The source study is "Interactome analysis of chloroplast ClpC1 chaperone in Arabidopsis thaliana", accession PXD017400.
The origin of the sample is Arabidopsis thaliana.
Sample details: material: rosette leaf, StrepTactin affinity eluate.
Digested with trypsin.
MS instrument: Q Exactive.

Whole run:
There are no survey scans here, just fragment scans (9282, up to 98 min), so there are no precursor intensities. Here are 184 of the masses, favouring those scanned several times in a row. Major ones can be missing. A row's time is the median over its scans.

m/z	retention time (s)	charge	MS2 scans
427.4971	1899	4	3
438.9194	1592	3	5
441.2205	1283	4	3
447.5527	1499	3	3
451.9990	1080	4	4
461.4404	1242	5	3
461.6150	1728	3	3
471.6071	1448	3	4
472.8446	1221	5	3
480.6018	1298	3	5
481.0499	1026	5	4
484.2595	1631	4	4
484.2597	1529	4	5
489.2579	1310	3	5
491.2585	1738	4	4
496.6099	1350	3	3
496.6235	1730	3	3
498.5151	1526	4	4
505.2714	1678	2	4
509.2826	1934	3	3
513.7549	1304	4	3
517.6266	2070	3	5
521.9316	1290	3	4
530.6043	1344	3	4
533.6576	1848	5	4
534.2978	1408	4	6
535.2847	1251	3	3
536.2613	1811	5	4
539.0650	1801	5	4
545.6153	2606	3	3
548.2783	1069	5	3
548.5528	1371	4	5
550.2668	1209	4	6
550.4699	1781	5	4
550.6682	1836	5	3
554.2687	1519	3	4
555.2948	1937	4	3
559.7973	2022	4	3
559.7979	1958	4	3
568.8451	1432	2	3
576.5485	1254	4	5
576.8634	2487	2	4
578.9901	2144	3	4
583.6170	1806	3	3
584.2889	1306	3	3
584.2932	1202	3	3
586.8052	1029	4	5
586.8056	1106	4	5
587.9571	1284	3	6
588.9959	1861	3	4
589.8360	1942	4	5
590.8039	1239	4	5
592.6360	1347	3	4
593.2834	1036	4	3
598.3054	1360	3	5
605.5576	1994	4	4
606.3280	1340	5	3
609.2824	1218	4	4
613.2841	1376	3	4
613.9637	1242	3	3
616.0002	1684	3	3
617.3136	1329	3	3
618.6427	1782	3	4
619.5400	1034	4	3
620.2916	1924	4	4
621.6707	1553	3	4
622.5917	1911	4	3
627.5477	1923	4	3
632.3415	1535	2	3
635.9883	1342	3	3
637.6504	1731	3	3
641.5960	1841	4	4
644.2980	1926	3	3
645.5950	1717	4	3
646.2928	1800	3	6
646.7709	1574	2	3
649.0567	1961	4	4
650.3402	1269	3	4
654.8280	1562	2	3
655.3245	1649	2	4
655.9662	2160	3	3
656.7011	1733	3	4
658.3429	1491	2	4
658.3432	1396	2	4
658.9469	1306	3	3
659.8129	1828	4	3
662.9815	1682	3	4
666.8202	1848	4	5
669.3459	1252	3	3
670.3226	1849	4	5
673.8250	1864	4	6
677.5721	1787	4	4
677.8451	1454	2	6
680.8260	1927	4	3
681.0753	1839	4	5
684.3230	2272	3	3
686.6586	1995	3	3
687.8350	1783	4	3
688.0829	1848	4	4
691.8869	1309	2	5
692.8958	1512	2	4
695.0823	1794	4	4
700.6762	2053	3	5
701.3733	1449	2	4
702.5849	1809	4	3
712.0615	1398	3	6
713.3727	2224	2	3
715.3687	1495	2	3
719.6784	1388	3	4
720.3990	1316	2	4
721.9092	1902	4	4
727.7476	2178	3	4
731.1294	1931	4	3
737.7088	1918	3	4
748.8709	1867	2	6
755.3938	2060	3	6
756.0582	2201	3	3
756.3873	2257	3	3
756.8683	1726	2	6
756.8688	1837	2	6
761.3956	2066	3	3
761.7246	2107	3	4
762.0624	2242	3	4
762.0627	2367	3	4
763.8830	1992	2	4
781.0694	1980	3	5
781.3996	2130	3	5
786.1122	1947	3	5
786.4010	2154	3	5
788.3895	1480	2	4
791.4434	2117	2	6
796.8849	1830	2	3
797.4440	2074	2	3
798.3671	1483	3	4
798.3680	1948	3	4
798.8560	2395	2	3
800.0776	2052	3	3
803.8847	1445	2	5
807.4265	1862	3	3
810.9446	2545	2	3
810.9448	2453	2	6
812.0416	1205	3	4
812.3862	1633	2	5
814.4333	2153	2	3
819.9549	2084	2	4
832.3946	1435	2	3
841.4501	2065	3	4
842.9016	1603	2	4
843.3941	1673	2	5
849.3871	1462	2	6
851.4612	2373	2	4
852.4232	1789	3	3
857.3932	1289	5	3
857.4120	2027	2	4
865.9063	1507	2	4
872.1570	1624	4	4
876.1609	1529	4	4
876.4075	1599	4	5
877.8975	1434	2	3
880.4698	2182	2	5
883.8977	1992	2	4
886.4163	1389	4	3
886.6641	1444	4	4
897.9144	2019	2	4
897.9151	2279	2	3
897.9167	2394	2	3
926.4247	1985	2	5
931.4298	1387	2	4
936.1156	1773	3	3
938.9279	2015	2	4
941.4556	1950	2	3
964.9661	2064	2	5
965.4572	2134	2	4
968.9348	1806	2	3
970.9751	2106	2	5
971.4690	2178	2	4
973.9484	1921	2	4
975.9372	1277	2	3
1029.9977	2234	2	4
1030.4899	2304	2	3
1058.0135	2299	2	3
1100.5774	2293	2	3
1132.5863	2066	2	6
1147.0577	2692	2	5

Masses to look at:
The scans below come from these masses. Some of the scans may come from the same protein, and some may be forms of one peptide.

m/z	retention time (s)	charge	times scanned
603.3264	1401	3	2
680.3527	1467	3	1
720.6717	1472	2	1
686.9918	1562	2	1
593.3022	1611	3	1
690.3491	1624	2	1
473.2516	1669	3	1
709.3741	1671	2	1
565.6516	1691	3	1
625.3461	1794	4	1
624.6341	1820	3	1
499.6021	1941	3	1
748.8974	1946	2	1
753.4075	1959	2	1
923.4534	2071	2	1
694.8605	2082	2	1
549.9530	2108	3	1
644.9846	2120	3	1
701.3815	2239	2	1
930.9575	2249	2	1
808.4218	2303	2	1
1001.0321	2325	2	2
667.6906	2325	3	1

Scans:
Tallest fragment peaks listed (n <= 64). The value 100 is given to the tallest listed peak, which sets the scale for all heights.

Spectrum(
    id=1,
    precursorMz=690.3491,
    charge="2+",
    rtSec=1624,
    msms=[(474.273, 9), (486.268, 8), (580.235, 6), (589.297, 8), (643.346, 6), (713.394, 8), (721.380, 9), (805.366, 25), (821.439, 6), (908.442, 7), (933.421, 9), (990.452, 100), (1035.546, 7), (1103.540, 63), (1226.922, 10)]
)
Peak annotations: [(474.273, "y4"), (589.297, "y5 +D"), (805.366, "y7 +TD"), (933.421, "y8 +Q"), (990.452, "y9 +G"), (1103.540, "y10 +I")]
Matches:
  LYIGQTDDLEGR - confident
Source protein: DNA mismatch repair protein MSH1, mitochondrial (MSH1, Q84LK0)

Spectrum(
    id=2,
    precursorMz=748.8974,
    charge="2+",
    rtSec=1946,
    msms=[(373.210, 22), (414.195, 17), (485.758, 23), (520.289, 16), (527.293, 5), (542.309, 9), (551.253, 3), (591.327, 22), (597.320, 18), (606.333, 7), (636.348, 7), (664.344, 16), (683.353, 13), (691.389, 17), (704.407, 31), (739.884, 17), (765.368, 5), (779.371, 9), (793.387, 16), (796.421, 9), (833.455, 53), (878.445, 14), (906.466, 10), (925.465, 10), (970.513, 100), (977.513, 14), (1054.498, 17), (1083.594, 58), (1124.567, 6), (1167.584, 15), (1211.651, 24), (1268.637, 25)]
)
Peak annotations: [(520.289, "y4"), (591.327, "y5 +A"), (704.407, "y6 +L"), (833.455, "y7 +E"), (970.513, "y8 +H"), (485.758, "y8++"), (1083.594, "y9 +L"), (542.309, "y9++"), (1211.651, "y10 +Q"), (606.333, "y10++"), (691.389, "y12++ +GL"), (414.195, "b4"), (527.293, "b5 +L"), (664.344, "b6 +H"), (793.387, "b7 +E"), (906.466, "b8 +L"), (977.513, "b9 +A"), (1124.567, "b10 +F"), (597.320, "y10-H2O++"), (636.348, "a6"), (739.884, "precursor-H2O++")]
Matches:
  DGLQLHELAFPTR - confident
Source protein: Glutamate synthase 1 [NADH], chloroplastic (GLT1, Q9LV03)

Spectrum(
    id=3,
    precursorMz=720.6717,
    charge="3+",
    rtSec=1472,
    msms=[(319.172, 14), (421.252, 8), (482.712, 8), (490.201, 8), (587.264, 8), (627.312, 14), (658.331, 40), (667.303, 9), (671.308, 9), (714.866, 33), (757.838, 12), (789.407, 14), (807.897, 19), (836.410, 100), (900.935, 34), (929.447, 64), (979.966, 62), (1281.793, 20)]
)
Peak annotations: [(319.172, "y3 +GSR"), (658.331, "y12++"), (714.866, "y13++ +L"), (807.897, "y15++ +GE"), (836.410, "y16++ +G"), (900.935, "y17++ +E"), (929.447, "y18++ +G"), (979.966, "y19++ +T")]
Matches:
  SNTGEGGELPSRMEPLADGSR - probable
Source protein: Glutamate synthase 1 [NADH], chloroplastic (GLT1, Q9LV03)

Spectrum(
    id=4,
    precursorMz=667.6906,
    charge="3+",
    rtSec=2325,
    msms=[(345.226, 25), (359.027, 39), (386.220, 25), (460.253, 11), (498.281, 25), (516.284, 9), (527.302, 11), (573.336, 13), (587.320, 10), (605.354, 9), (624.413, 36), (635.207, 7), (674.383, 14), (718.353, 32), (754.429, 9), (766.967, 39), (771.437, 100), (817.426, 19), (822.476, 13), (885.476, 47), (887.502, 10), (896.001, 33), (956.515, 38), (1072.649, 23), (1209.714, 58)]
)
Peak annotations: [(345.226, "y3 +GIR"), (460.253, "y4 +D"), (573.336, "y5 +I"), (674.383, "y6 +T"), (771.437, "y7 +P"), (386.220, "y7++"), (885.476, "y8 +N"), (956.515, "y9 +A"), (516.284, "internal-PVYGV"), (587.320, "internal-PVYGVA")]
Matches:
  EVPGFPVYGVANPTIDGIR - probable
Source protein: Metal ion-binding protein (At3g62010, F4IX22)

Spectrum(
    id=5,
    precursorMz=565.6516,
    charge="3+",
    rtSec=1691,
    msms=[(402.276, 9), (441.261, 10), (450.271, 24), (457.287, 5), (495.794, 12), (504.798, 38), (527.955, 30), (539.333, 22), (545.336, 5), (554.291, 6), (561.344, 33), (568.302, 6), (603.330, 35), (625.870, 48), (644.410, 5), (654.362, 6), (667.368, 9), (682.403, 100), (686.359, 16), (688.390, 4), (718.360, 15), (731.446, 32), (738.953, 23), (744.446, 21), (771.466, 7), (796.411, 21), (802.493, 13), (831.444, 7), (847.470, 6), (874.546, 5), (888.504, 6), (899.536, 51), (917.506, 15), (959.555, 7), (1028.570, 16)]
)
Peak annotations: [(402.276, "y3 +VKR"), (644.410, "y5 +EI"), (731.446, "y6 +S"), (802.493, "y7 +A"), (899.536, "y8 +P"), (450.271, "y8++"), (1028.570, "y9 +E"), (686.359, "y12++ +DEV"), (527.955, "y14+++ +PL"), (568.302, "b5"), (667.368, "b6 +V"), (796.411, "b7 +E"), (441.261, "y8-H2O++")]
Matches:
  IPLDEVEPASEIVKR - confident
Source protein: Glutamate synthase 1 [NADH], chloroplastic (GLT1, Q9LV03)

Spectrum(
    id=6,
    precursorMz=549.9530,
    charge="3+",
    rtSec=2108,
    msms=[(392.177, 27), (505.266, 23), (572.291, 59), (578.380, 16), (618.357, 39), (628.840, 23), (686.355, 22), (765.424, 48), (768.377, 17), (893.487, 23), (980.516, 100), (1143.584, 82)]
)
Peak annotations: [(618.357, "y5"), (765.424, "y6 +F"), (893.487, "y7 +Q"), (980.516, "y8 +S"), (572.291, "y9++ +Y"), (628.840, "y10++ +I"), (686.355, "y11++ +D"), (392.177, "b3 +LYD"), (505.266, "b4 +I"), (1143.584, "b9")]
Matches:
  LYDIYSQFLDSRK - confident
Source protein: Peroxisomal ATPase PEX1 (PEX1, Q9FNP1)

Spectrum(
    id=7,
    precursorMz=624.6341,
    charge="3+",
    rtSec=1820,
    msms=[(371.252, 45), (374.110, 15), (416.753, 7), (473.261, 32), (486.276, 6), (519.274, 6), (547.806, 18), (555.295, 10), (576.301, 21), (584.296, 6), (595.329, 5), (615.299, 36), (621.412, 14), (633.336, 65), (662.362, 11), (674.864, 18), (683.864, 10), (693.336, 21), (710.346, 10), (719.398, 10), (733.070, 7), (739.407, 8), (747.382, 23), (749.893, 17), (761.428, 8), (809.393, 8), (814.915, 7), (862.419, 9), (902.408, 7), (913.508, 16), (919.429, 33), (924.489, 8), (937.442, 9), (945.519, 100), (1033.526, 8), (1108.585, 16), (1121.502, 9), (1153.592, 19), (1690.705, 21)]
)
Peak annotations: [(486.276, "y4"), (633.336, "y5 +F"), (761.428, "y6 +K"), (945.519, "y8 +PS"), (473.261, "y8++"), (1108.585, "y9 +Y"), (693.336, "y11++ +NY"), (749.893, "y12++ +I")]
Matches:
  DEEINYYPSKFDPVR - confident
Source protein: Catalase-3 (CAT3, Q42547)

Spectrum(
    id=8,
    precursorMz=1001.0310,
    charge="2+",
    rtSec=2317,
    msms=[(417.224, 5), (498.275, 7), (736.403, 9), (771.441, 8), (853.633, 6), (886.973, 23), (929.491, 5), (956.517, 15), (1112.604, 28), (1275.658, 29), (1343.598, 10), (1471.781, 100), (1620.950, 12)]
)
Peak annotations: [(771.441, "y7"), (956.517, "y9 +AN"), (1112.604, "y11 +GV"), (1275.658, "y12 +Y"), (1471.781, "y14 +PV"), (736.403, "y14++"), (886.973, "y17++ +PGF"), (498.275, "internal-PGFPV")]
Matches:
  EVPGFPVYGVANPTIDGIR - probable
Source protein: Metal ion-binding protein (At3g62010, F4IX22)

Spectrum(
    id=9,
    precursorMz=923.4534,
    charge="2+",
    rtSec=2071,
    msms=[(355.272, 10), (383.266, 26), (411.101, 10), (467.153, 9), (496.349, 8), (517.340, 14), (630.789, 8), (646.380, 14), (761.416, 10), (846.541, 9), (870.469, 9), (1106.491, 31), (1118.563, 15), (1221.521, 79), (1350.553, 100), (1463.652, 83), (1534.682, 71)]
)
Peak annotations: [(517.340, "y5"), (646.380, "y6 +E"), (761.416, "y7 +D"), (1106.491, "y10 +DDD"), (1221.521, "y11 +D"), (1350.553, "y12 +E"), (1463.652, "y13 +L"), (1534.682, "y14 +A"), (383.266, "b4"), (496.349, "b5 +L"), (355.272, "y3-H2O")]
Matches:
  VVLALEDDDDDEGSLIK - confident
Source protein: 5-oxoprolinase 1 (OXP1, Q9FIZ7)

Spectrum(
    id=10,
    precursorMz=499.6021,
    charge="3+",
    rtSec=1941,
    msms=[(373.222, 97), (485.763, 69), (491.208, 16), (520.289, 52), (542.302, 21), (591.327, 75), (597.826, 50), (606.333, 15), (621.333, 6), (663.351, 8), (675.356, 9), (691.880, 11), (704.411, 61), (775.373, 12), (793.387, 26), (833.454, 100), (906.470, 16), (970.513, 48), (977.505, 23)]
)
The same neutral mass as scan 2, at another charge and at about the same time. The peaks in common include scan 2's y4, y5, y6, y7, y8, y8++, y9++ and y10++.
Peak annotations: [(373.222, "y3 +PTR"), (520.289, "y4 +F"), (591.327, "y5 +A"), (704.411, "y6 +L"), (833.454, "y7 +E"), (970.513, "y8 +H"), (485.763, "y8++"), (542.302, "y9++ +L"), (606.333, "y10++ +Q"), (793.387, "b7"), (906.470, "b8 +L"), (977.505, "b9 +A"), (775.373, "b7-H2O")]
Matches:
  DGLQLHELAFPTR - confident
Source protein: Glutamate synthase 1 [NADH], chloroplastic (GLT1, Q9LV03)

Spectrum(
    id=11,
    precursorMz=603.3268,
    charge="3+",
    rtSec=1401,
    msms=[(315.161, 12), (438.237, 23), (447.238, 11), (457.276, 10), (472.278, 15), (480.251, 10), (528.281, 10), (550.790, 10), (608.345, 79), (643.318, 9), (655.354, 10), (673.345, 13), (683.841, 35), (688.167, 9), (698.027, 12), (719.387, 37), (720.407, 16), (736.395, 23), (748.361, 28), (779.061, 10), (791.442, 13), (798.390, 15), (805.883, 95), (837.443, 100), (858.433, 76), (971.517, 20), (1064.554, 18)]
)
Peak annotations: [(438.237, "y4"), (608.345, "y6 +GI"), (736.395, "y7 +Q"), (837.443, "y8 +T"), (1064.554, "y11 +GGI"), (457.276, "b5"), (673.345, "b7 +SE"), (858.433, "b10 +AGG"), (971.517, "b11 +I"), (655.354, "b7-H2O"), (528.281, "b12-NH3++")]
Matches:
  SKVAASEAGGITQGIGAYK - probable
Source protein: Translation initiation factor IF-2, chloroplastic (At1g17220, Q9SHI1)

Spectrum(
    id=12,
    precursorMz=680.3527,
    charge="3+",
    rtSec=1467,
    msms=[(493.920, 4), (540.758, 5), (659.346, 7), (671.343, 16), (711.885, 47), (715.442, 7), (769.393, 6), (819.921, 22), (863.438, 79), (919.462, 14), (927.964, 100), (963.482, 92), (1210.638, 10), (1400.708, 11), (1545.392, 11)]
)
Peak annotations: [(715.442, "y7"), (711.885, "y13++"), (769.393, "y14++ +D"), (819.921, "y15++ +T"), (863.438, "y16++ +S"), (927.964, "y17++ +E"), (963.482, "y18++ +A"), (919.462, "y17-NH3++")]
Matches:
  IAESTDGRPHEMSVVAALR - probable
Source protein: Metal ion-binding protein (At3g62010, F4IX22)

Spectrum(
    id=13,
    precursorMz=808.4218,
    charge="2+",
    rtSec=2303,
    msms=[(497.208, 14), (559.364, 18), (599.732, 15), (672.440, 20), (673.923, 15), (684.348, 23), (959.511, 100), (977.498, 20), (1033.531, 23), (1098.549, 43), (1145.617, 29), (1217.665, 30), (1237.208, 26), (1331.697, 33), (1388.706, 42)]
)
Peak annotations: [(559.364, "y5"), (672.440, "y6 +I"), (959.511, "y9 +GDD"), (1145.617, "y11 +SV"), (1331.697, "y13 +DA"), (1388.706, "y14 +G")]
Matches:
  NLGDASVGDDIGTLLR - probable
Source protein: Disease resistance RPP13-like protein 4 (RPP13L4, Q38834)

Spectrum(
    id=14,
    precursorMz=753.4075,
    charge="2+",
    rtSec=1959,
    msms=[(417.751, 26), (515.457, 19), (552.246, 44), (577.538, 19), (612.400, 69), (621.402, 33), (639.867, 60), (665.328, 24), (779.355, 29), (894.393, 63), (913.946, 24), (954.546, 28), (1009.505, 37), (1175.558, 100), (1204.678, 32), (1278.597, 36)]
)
Peak annotations: [(612.400, "y6"), (954.546, "y9 +LND"), (1204.678, "y11 +IH"), (552.246, "b5"), (665.328, "b6 +L"), (779.355, "b7 +N"), (894.393, "b8 +D"), (1175.558, "b11 +PLA")]
Matches:
  N(deam)GEIHLNDPLAIAK - likely
Source protein: Glutamate synthase 1 [NADH], chloroplastic (GLT1, Q9LV03), if the peptide is right

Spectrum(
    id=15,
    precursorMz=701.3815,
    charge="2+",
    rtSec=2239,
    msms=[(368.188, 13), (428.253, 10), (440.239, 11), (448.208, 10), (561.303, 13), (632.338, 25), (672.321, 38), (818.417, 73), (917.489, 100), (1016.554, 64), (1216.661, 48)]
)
Peak annotations: [(448.208, "y4"), (561.303, "y5 +I"), (632.338, "y6 +A"), (818.417, "y7 +W"), (917.489, "y8 +V"), (1016.554, "y9 +V"), (1216.661, "y11 +SL"), (368.188, "b4-H2O"), (428.253, "internal-QSLV")]
Matches:
  GQSLVVWAISEGR - confident
Source protein: Glutamate synthase 1 [NADH], chloroplastic (GLT1, Q9LV03)

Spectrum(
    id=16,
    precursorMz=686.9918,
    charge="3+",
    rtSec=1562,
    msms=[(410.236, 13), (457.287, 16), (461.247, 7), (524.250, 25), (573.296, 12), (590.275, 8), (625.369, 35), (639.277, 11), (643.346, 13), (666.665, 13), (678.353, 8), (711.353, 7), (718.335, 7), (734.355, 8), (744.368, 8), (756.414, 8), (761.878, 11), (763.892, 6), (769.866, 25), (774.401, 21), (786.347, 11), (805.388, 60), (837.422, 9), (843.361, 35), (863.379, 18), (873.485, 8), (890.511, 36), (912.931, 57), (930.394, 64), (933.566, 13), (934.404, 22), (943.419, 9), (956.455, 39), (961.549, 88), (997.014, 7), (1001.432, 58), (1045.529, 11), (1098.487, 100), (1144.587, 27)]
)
Peak annotations: [(590.275, "y5"), (863.379, "y8 +GSE"), (934.404, "y9 +A"), (769.866, "y14++"), (805.388, "y15++ +A"), (912.931, "y17++ +SQ"), (956.455, "y18++ +S"), (734.355, "b7")]
Matches:
  FSSQAGRFPFAGSEEDAQK - probable
Source protein: Ubiquitin-activating enzyme E1 2 (UBA2, P92974)
Probably mixed in: KPTGLGAPPAAPASGFDGYER/3 at m/z 687.02, with y4 524.250, b7 625.369, y5 639.277, y6 786.347, y7 843.361, b10 890.511, y8 930.394, b11 961.549, y9 1001.432, y10 1098.487

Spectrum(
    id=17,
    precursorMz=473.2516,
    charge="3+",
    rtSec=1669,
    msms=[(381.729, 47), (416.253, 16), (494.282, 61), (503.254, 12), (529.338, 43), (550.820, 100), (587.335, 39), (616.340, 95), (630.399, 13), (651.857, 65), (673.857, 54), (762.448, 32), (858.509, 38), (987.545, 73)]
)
Peak annotations: [(630.399, "y5"), (858.509, "y7 +LD"), (987.545, "y8 +E"), (494.282, "y8++"), (550.820, "y9++ +L"), (616.340, "y10++ +M"), (673.857, "y11++ +D")]
Matches:
  ADMLELDREVVK - confident
Source protein: Glutamate synthase 1 [NADH], chloroplastic (GLT1, Q9LV03)

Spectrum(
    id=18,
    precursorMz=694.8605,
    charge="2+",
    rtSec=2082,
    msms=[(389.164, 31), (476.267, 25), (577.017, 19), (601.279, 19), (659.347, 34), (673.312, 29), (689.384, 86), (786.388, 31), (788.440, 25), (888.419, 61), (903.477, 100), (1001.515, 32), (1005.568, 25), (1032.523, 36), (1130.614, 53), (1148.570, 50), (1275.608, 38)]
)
Peak annotations: [(476.267, "y4"), (689.384, "y7 +GGV"), (788.440, "y8 +V"), (903.477, "y9 +D"), (1032.523, "y10 +E"), (1275.608, "y12 +GW"), (601.279, "y11-NH3++")]
Matches:
  LGWEDVGGVTDIK - confident
Source protein: Peroxisomal ATPase PEX1 (PEX1, Q9FNP1)

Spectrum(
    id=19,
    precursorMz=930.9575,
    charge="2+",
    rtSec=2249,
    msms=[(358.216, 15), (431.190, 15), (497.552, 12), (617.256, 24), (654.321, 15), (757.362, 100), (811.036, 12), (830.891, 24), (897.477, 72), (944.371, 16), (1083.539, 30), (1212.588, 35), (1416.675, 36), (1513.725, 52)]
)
Peak annotations: [(358.216, "y3 +NPK"), (897.477, "y8"), (1083.539, "y10 +GE"), (1212.588, "y11 +E"), (1416.675, "y13 +GF"), (1513.725, "y14 +P"), (757.362, "y14++"), (830.891, "y15++ +F")]
Matches:
  VTFPGFEGEPDDVLNPK - probable
Source protein: Methionine--tRNA ligase, cytoplasmic (At4g13780, Q9SVN5)

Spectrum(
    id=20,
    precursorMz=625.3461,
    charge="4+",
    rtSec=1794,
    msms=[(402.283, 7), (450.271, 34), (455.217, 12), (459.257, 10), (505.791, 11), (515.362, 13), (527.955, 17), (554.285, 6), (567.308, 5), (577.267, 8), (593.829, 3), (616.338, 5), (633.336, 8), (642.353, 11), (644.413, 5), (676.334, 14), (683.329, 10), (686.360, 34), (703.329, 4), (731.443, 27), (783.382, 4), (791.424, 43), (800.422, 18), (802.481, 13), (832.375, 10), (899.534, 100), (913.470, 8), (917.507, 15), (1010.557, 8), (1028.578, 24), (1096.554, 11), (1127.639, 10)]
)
Relative to scan 5, the neutral mass is about 803.42 Da heavier. Recurring here: scan 5's y3, y5, y6, y7, y8, y8++, y9 and y14+++.
Peak annotations: [(402.283, "y3 +VKR"), (515.362, "y4 +I"), (644.413, "y5 +E"), (731.443, "y6 +S"), (802.481, "y7 +A"), (899.534, "y8 +P"), (450.271, "y8++"), (1028.578, "y9 +E"), (791.424, "y14++"), (527.955, "y14+++"), (577.267, "b5"), (676.334, "b6 +V"), (917.507, "b8 +KI"), (459.257, "b8++"), (1127.639, "b10 +PL"), (686.360, "b12++ +DE"), (800.422, "b14++ +VE"), (1010.557, "y9-H2O"), (505.791, "y9-H2O++"), (455.217, "internal-PLDE"), (554.285, "internal-PLDEV"), (683.329, "internal-PLDEVE")]
Matches:
  FKDADVKIPLDEVEPASEIVKR - confident
Source protein: Glutamate synthase 1 [NADH], chloroplastic (GLT1, Q9LV03)

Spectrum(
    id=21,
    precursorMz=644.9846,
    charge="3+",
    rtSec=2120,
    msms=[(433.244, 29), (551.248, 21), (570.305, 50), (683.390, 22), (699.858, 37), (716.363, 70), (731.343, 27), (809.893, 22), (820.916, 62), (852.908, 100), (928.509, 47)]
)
Peak annotations: [(433.244, "y4"), (570.305, "y5 +H"), (683.390, "y6 +L"), (852.908, "y15++"), (820.916, "y15-CH4SO++")]
Matches:
  DLSGVHFAM(ox)EFLHANTK - probable
Source protein: Glutamate synthase 1 [NADH], chloroplastic (GLT1, Q9LV03)

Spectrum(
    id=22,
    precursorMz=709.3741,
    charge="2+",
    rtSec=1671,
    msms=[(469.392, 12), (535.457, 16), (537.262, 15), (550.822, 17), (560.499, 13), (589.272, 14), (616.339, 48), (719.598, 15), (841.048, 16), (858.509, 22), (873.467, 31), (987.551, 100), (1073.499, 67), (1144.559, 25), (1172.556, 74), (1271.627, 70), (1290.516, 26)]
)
Same neutral mass as scan 17, in a different charge state and at about the same time. Shared peaks include that scan's y7, y8, y9++ and y10++.
Peak annotations: [(858.509, "y7"), (987.551, "y8 +E"), (550.822, "y9++ +L"), (616.339, "y10++ +M"), (1073.499, "b9"), (1172.556, "b10 +V"), (1271.627, "b11 +V")]
Matches:
  ADMLELDREVVK - confident
Source protein: Glutamate synthase 1 [NADH], chloroplastic (GLT1, Q9LV03)

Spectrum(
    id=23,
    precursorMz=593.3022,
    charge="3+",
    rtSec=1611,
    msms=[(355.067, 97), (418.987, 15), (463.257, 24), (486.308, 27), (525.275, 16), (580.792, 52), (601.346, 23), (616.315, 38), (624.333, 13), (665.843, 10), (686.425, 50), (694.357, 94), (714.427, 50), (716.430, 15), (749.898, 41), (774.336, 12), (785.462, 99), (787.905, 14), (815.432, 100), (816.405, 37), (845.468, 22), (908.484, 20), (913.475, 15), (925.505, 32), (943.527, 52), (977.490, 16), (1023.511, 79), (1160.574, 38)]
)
Peak annotations: [(525.275, "y4"), (624.333, "y5 +V"), (908.484, "y8 +GNL"), (1023.511, "y9 +N(deam)"), (1160.574, "y10 +H"), (580.792, "y10++"), (616.315, "y11++ +A"), (665.843, "y12++ +V"), (694.357, "y13++ +G"), (816.405, "b16++")]
Matches:
  FGSVGVAHN(deam)GNLVNYTK - confident
Source protein: Amidophosphoribosyltransferase 2, chloroplastic (ASE2, Q9STG9)

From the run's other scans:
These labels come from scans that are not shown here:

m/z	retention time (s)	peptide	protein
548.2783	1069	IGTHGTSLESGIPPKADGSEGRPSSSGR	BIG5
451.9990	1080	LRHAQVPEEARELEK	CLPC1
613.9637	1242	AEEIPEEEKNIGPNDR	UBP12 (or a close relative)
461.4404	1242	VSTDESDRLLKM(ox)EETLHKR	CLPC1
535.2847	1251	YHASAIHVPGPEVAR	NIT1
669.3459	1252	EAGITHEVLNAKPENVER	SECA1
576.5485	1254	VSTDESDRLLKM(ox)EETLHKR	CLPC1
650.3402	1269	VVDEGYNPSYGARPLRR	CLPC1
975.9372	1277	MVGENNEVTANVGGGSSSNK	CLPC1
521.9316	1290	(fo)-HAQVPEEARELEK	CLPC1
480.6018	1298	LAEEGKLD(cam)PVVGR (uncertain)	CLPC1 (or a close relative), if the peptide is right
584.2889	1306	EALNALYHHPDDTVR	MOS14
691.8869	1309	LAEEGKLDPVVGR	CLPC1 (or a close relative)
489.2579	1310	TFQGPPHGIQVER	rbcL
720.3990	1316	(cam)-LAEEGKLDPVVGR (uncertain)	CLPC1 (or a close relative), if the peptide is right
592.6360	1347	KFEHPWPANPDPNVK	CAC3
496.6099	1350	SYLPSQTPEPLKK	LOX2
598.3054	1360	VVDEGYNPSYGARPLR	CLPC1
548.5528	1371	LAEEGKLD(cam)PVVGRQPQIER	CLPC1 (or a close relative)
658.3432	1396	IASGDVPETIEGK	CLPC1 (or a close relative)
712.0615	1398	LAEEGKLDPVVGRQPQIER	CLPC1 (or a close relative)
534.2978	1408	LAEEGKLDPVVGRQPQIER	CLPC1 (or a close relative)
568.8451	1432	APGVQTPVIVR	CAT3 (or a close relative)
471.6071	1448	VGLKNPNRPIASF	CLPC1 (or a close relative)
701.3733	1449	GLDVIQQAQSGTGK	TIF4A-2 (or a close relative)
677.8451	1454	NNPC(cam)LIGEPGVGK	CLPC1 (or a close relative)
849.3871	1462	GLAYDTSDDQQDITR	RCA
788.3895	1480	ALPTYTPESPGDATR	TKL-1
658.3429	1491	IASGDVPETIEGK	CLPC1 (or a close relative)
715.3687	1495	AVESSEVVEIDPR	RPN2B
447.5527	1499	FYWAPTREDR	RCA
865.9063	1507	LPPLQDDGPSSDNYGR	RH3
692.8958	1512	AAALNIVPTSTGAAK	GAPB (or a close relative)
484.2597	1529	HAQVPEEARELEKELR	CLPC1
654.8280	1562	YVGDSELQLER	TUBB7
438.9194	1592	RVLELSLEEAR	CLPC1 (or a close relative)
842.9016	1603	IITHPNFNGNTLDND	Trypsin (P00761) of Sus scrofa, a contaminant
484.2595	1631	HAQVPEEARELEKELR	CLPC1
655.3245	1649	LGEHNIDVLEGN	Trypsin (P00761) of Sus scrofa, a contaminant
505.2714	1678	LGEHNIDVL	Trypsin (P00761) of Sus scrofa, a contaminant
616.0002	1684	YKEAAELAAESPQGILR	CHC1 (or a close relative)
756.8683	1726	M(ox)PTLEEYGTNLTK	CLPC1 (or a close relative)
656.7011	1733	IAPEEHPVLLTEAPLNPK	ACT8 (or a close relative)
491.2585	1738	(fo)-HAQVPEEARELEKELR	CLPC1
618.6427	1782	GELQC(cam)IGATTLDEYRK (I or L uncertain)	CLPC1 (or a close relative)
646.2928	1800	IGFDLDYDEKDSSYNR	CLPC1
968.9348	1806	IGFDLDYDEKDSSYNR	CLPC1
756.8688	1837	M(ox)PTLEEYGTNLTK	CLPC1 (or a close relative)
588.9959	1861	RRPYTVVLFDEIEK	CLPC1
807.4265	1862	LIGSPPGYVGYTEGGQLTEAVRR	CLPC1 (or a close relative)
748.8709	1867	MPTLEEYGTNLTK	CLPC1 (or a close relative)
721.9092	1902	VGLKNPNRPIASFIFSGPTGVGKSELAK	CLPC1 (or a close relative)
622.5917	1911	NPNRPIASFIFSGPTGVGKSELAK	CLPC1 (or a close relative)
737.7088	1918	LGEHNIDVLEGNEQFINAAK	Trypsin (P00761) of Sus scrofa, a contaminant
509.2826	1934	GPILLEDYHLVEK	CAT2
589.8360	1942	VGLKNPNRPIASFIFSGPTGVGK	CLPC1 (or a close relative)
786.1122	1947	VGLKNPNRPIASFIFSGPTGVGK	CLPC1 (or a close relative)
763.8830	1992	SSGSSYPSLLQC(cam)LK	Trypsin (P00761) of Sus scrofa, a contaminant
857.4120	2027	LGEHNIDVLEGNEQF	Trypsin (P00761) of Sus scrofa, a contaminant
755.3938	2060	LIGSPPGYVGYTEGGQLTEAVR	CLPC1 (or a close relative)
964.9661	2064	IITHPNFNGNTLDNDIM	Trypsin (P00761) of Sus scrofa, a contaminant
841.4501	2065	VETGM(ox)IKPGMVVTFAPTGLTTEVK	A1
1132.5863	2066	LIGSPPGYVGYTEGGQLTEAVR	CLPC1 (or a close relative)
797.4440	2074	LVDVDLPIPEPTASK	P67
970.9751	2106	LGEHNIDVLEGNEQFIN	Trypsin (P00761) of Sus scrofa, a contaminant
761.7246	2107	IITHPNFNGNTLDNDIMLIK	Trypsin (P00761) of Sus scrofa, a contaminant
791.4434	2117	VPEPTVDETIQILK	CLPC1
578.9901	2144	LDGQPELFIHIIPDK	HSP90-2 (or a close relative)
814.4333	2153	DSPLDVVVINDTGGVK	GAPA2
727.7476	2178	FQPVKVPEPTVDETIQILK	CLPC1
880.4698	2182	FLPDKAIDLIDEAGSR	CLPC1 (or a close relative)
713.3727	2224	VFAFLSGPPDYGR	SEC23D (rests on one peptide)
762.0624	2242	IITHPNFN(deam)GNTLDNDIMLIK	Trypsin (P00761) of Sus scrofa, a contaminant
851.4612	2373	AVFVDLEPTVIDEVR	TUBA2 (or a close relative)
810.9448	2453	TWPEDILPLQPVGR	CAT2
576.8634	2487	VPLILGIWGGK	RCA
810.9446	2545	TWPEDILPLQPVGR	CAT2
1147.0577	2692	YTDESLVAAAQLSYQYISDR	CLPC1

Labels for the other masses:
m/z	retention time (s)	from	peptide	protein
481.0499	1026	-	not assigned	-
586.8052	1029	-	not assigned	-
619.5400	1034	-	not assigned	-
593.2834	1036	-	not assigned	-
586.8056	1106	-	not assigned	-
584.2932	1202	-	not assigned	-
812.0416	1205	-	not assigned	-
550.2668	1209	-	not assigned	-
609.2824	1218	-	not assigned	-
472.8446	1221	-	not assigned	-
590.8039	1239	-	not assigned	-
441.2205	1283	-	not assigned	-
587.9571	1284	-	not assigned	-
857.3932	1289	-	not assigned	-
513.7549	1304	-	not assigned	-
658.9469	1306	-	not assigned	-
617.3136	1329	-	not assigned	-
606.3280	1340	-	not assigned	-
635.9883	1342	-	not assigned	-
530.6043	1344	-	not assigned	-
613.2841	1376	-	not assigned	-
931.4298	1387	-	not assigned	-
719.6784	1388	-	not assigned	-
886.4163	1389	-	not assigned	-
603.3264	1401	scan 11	SKVAASEAGGITQGIGAYK	At1g17220
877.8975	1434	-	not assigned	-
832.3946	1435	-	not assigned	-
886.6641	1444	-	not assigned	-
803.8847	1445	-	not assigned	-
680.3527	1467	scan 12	IAESTDGRPHEMSVVAALR	Metal ion-binding protein (F4IX22)
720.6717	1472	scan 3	SNTGEGGELPSRMEPLADGSR	GLT1
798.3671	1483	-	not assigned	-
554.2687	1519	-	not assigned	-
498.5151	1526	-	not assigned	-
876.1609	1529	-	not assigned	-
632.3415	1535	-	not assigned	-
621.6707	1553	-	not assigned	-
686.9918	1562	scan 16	FSSQAGRFPFAGSEEDAQK	UBA2
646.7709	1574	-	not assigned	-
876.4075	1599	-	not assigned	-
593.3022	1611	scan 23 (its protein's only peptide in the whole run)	FGSVGVAHN(deam)GNLVNYTK	ASE2 (rests on one peptide)
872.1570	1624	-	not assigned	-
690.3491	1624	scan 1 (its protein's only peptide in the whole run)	LYIGQTDDLEGR	MSH1 (rests on one peptide)
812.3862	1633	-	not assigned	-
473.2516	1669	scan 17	ADMLELDREVVK	GLT1
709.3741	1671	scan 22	ADMLELDREVVK	GLT1
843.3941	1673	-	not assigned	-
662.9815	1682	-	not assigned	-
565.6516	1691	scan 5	IPLDEVEPASEIVKR	GLT1
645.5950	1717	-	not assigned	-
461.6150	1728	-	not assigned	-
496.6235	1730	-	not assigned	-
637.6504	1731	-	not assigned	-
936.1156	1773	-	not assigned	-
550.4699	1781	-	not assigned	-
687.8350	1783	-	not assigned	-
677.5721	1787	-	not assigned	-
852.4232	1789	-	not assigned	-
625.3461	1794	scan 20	FKDADVKIPLDEVEPASEIVKR	GLT1
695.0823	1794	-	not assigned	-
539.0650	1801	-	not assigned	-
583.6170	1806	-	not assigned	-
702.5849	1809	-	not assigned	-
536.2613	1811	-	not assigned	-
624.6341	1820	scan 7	DEEINYYPSKFDPVR	CAT3
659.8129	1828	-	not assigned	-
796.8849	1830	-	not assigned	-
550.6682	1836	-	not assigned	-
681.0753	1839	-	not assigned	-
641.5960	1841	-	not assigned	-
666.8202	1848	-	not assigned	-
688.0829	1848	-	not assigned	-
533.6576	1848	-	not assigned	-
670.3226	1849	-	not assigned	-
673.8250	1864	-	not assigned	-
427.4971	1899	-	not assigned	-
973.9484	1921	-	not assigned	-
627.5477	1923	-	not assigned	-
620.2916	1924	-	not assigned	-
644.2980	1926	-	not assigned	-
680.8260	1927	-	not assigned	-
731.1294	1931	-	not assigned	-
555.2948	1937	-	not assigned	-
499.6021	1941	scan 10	DGLQLHELAFPTR	GLT1
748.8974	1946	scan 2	DGLQLHELAFPTR	GLT1
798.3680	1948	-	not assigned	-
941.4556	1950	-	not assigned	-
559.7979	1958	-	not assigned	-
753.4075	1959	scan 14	N(deam)GEIHLNDPLAIAK (uncertain)	GLT1, if the peptide is right
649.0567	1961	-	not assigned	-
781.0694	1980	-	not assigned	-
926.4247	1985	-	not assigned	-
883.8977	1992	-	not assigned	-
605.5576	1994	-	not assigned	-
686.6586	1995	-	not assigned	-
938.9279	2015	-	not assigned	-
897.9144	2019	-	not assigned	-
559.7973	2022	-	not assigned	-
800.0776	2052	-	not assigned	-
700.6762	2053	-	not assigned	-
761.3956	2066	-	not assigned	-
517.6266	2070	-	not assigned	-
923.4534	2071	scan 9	VVLALEDDDDDEGSLIK	OXP1
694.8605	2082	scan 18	LGWEDVGGVTDIK	PEX1
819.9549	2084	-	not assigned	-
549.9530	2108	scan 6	LYDIYSQFLDSRK	PEX1
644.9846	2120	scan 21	DLSGVHFAM(ox)EFLHANTK	GLT1
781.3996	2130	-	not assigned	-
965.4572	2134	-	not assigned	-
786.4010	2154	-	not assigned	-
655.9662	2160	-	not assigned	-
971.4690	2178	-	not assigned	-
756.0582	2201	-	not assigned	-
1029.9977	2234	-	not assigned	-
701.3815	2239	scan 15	GQSLVVWAISEGR	GLT1
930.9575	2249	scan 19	VTFPGFEGEPDDVLNPK	At4g13780
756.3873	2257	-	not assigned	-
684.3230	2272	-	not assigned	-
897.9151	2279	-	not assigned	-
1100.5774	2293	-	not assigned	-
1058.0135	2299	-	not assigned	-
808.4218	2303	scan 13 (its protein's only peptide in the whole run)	NLGDASVGDDIGTLLR	RPP13L4 (rests on one peptide)
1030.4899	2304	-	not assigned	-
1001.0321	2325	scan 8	EVPGFPVYGVANPTIDGIR	Metal ion-binding protein (F4IX22)
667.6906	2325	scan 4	EVPGFPVYGVANPTIDGIR	Metal ion-binding protein (F4IX22)
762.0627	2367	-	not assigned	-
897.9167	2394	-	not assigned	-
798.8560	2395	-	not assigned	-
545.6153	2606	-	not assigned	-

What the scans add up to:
- Scans 2, 3, 5, 10, 15, 17, 20, 21 and 22: 7 peptides of Glutamate synthase 1 [NADH], chloroplastic (GLT1, Q9LV03). These scans cover residues 908-920, 991-1012, 1042-1062, 1327-1338, 1955-1971 and 2161-2173 of its 2208 residues. Scan 14 may belong here too.
- Scans 4, 8 and 12: 2 peptides of Metal ion-binding protein (At3g62010, F4IX22). These scans cover residues 418-436 and 472-490 of its 1254 residues.
- Scans 6 and 18: 2 peptides of Peroxisomal ATPase PEX1 (PEX1, Q9FNP1). These scans cover residues 841-853 and 1105-1117 of its 1130 residues.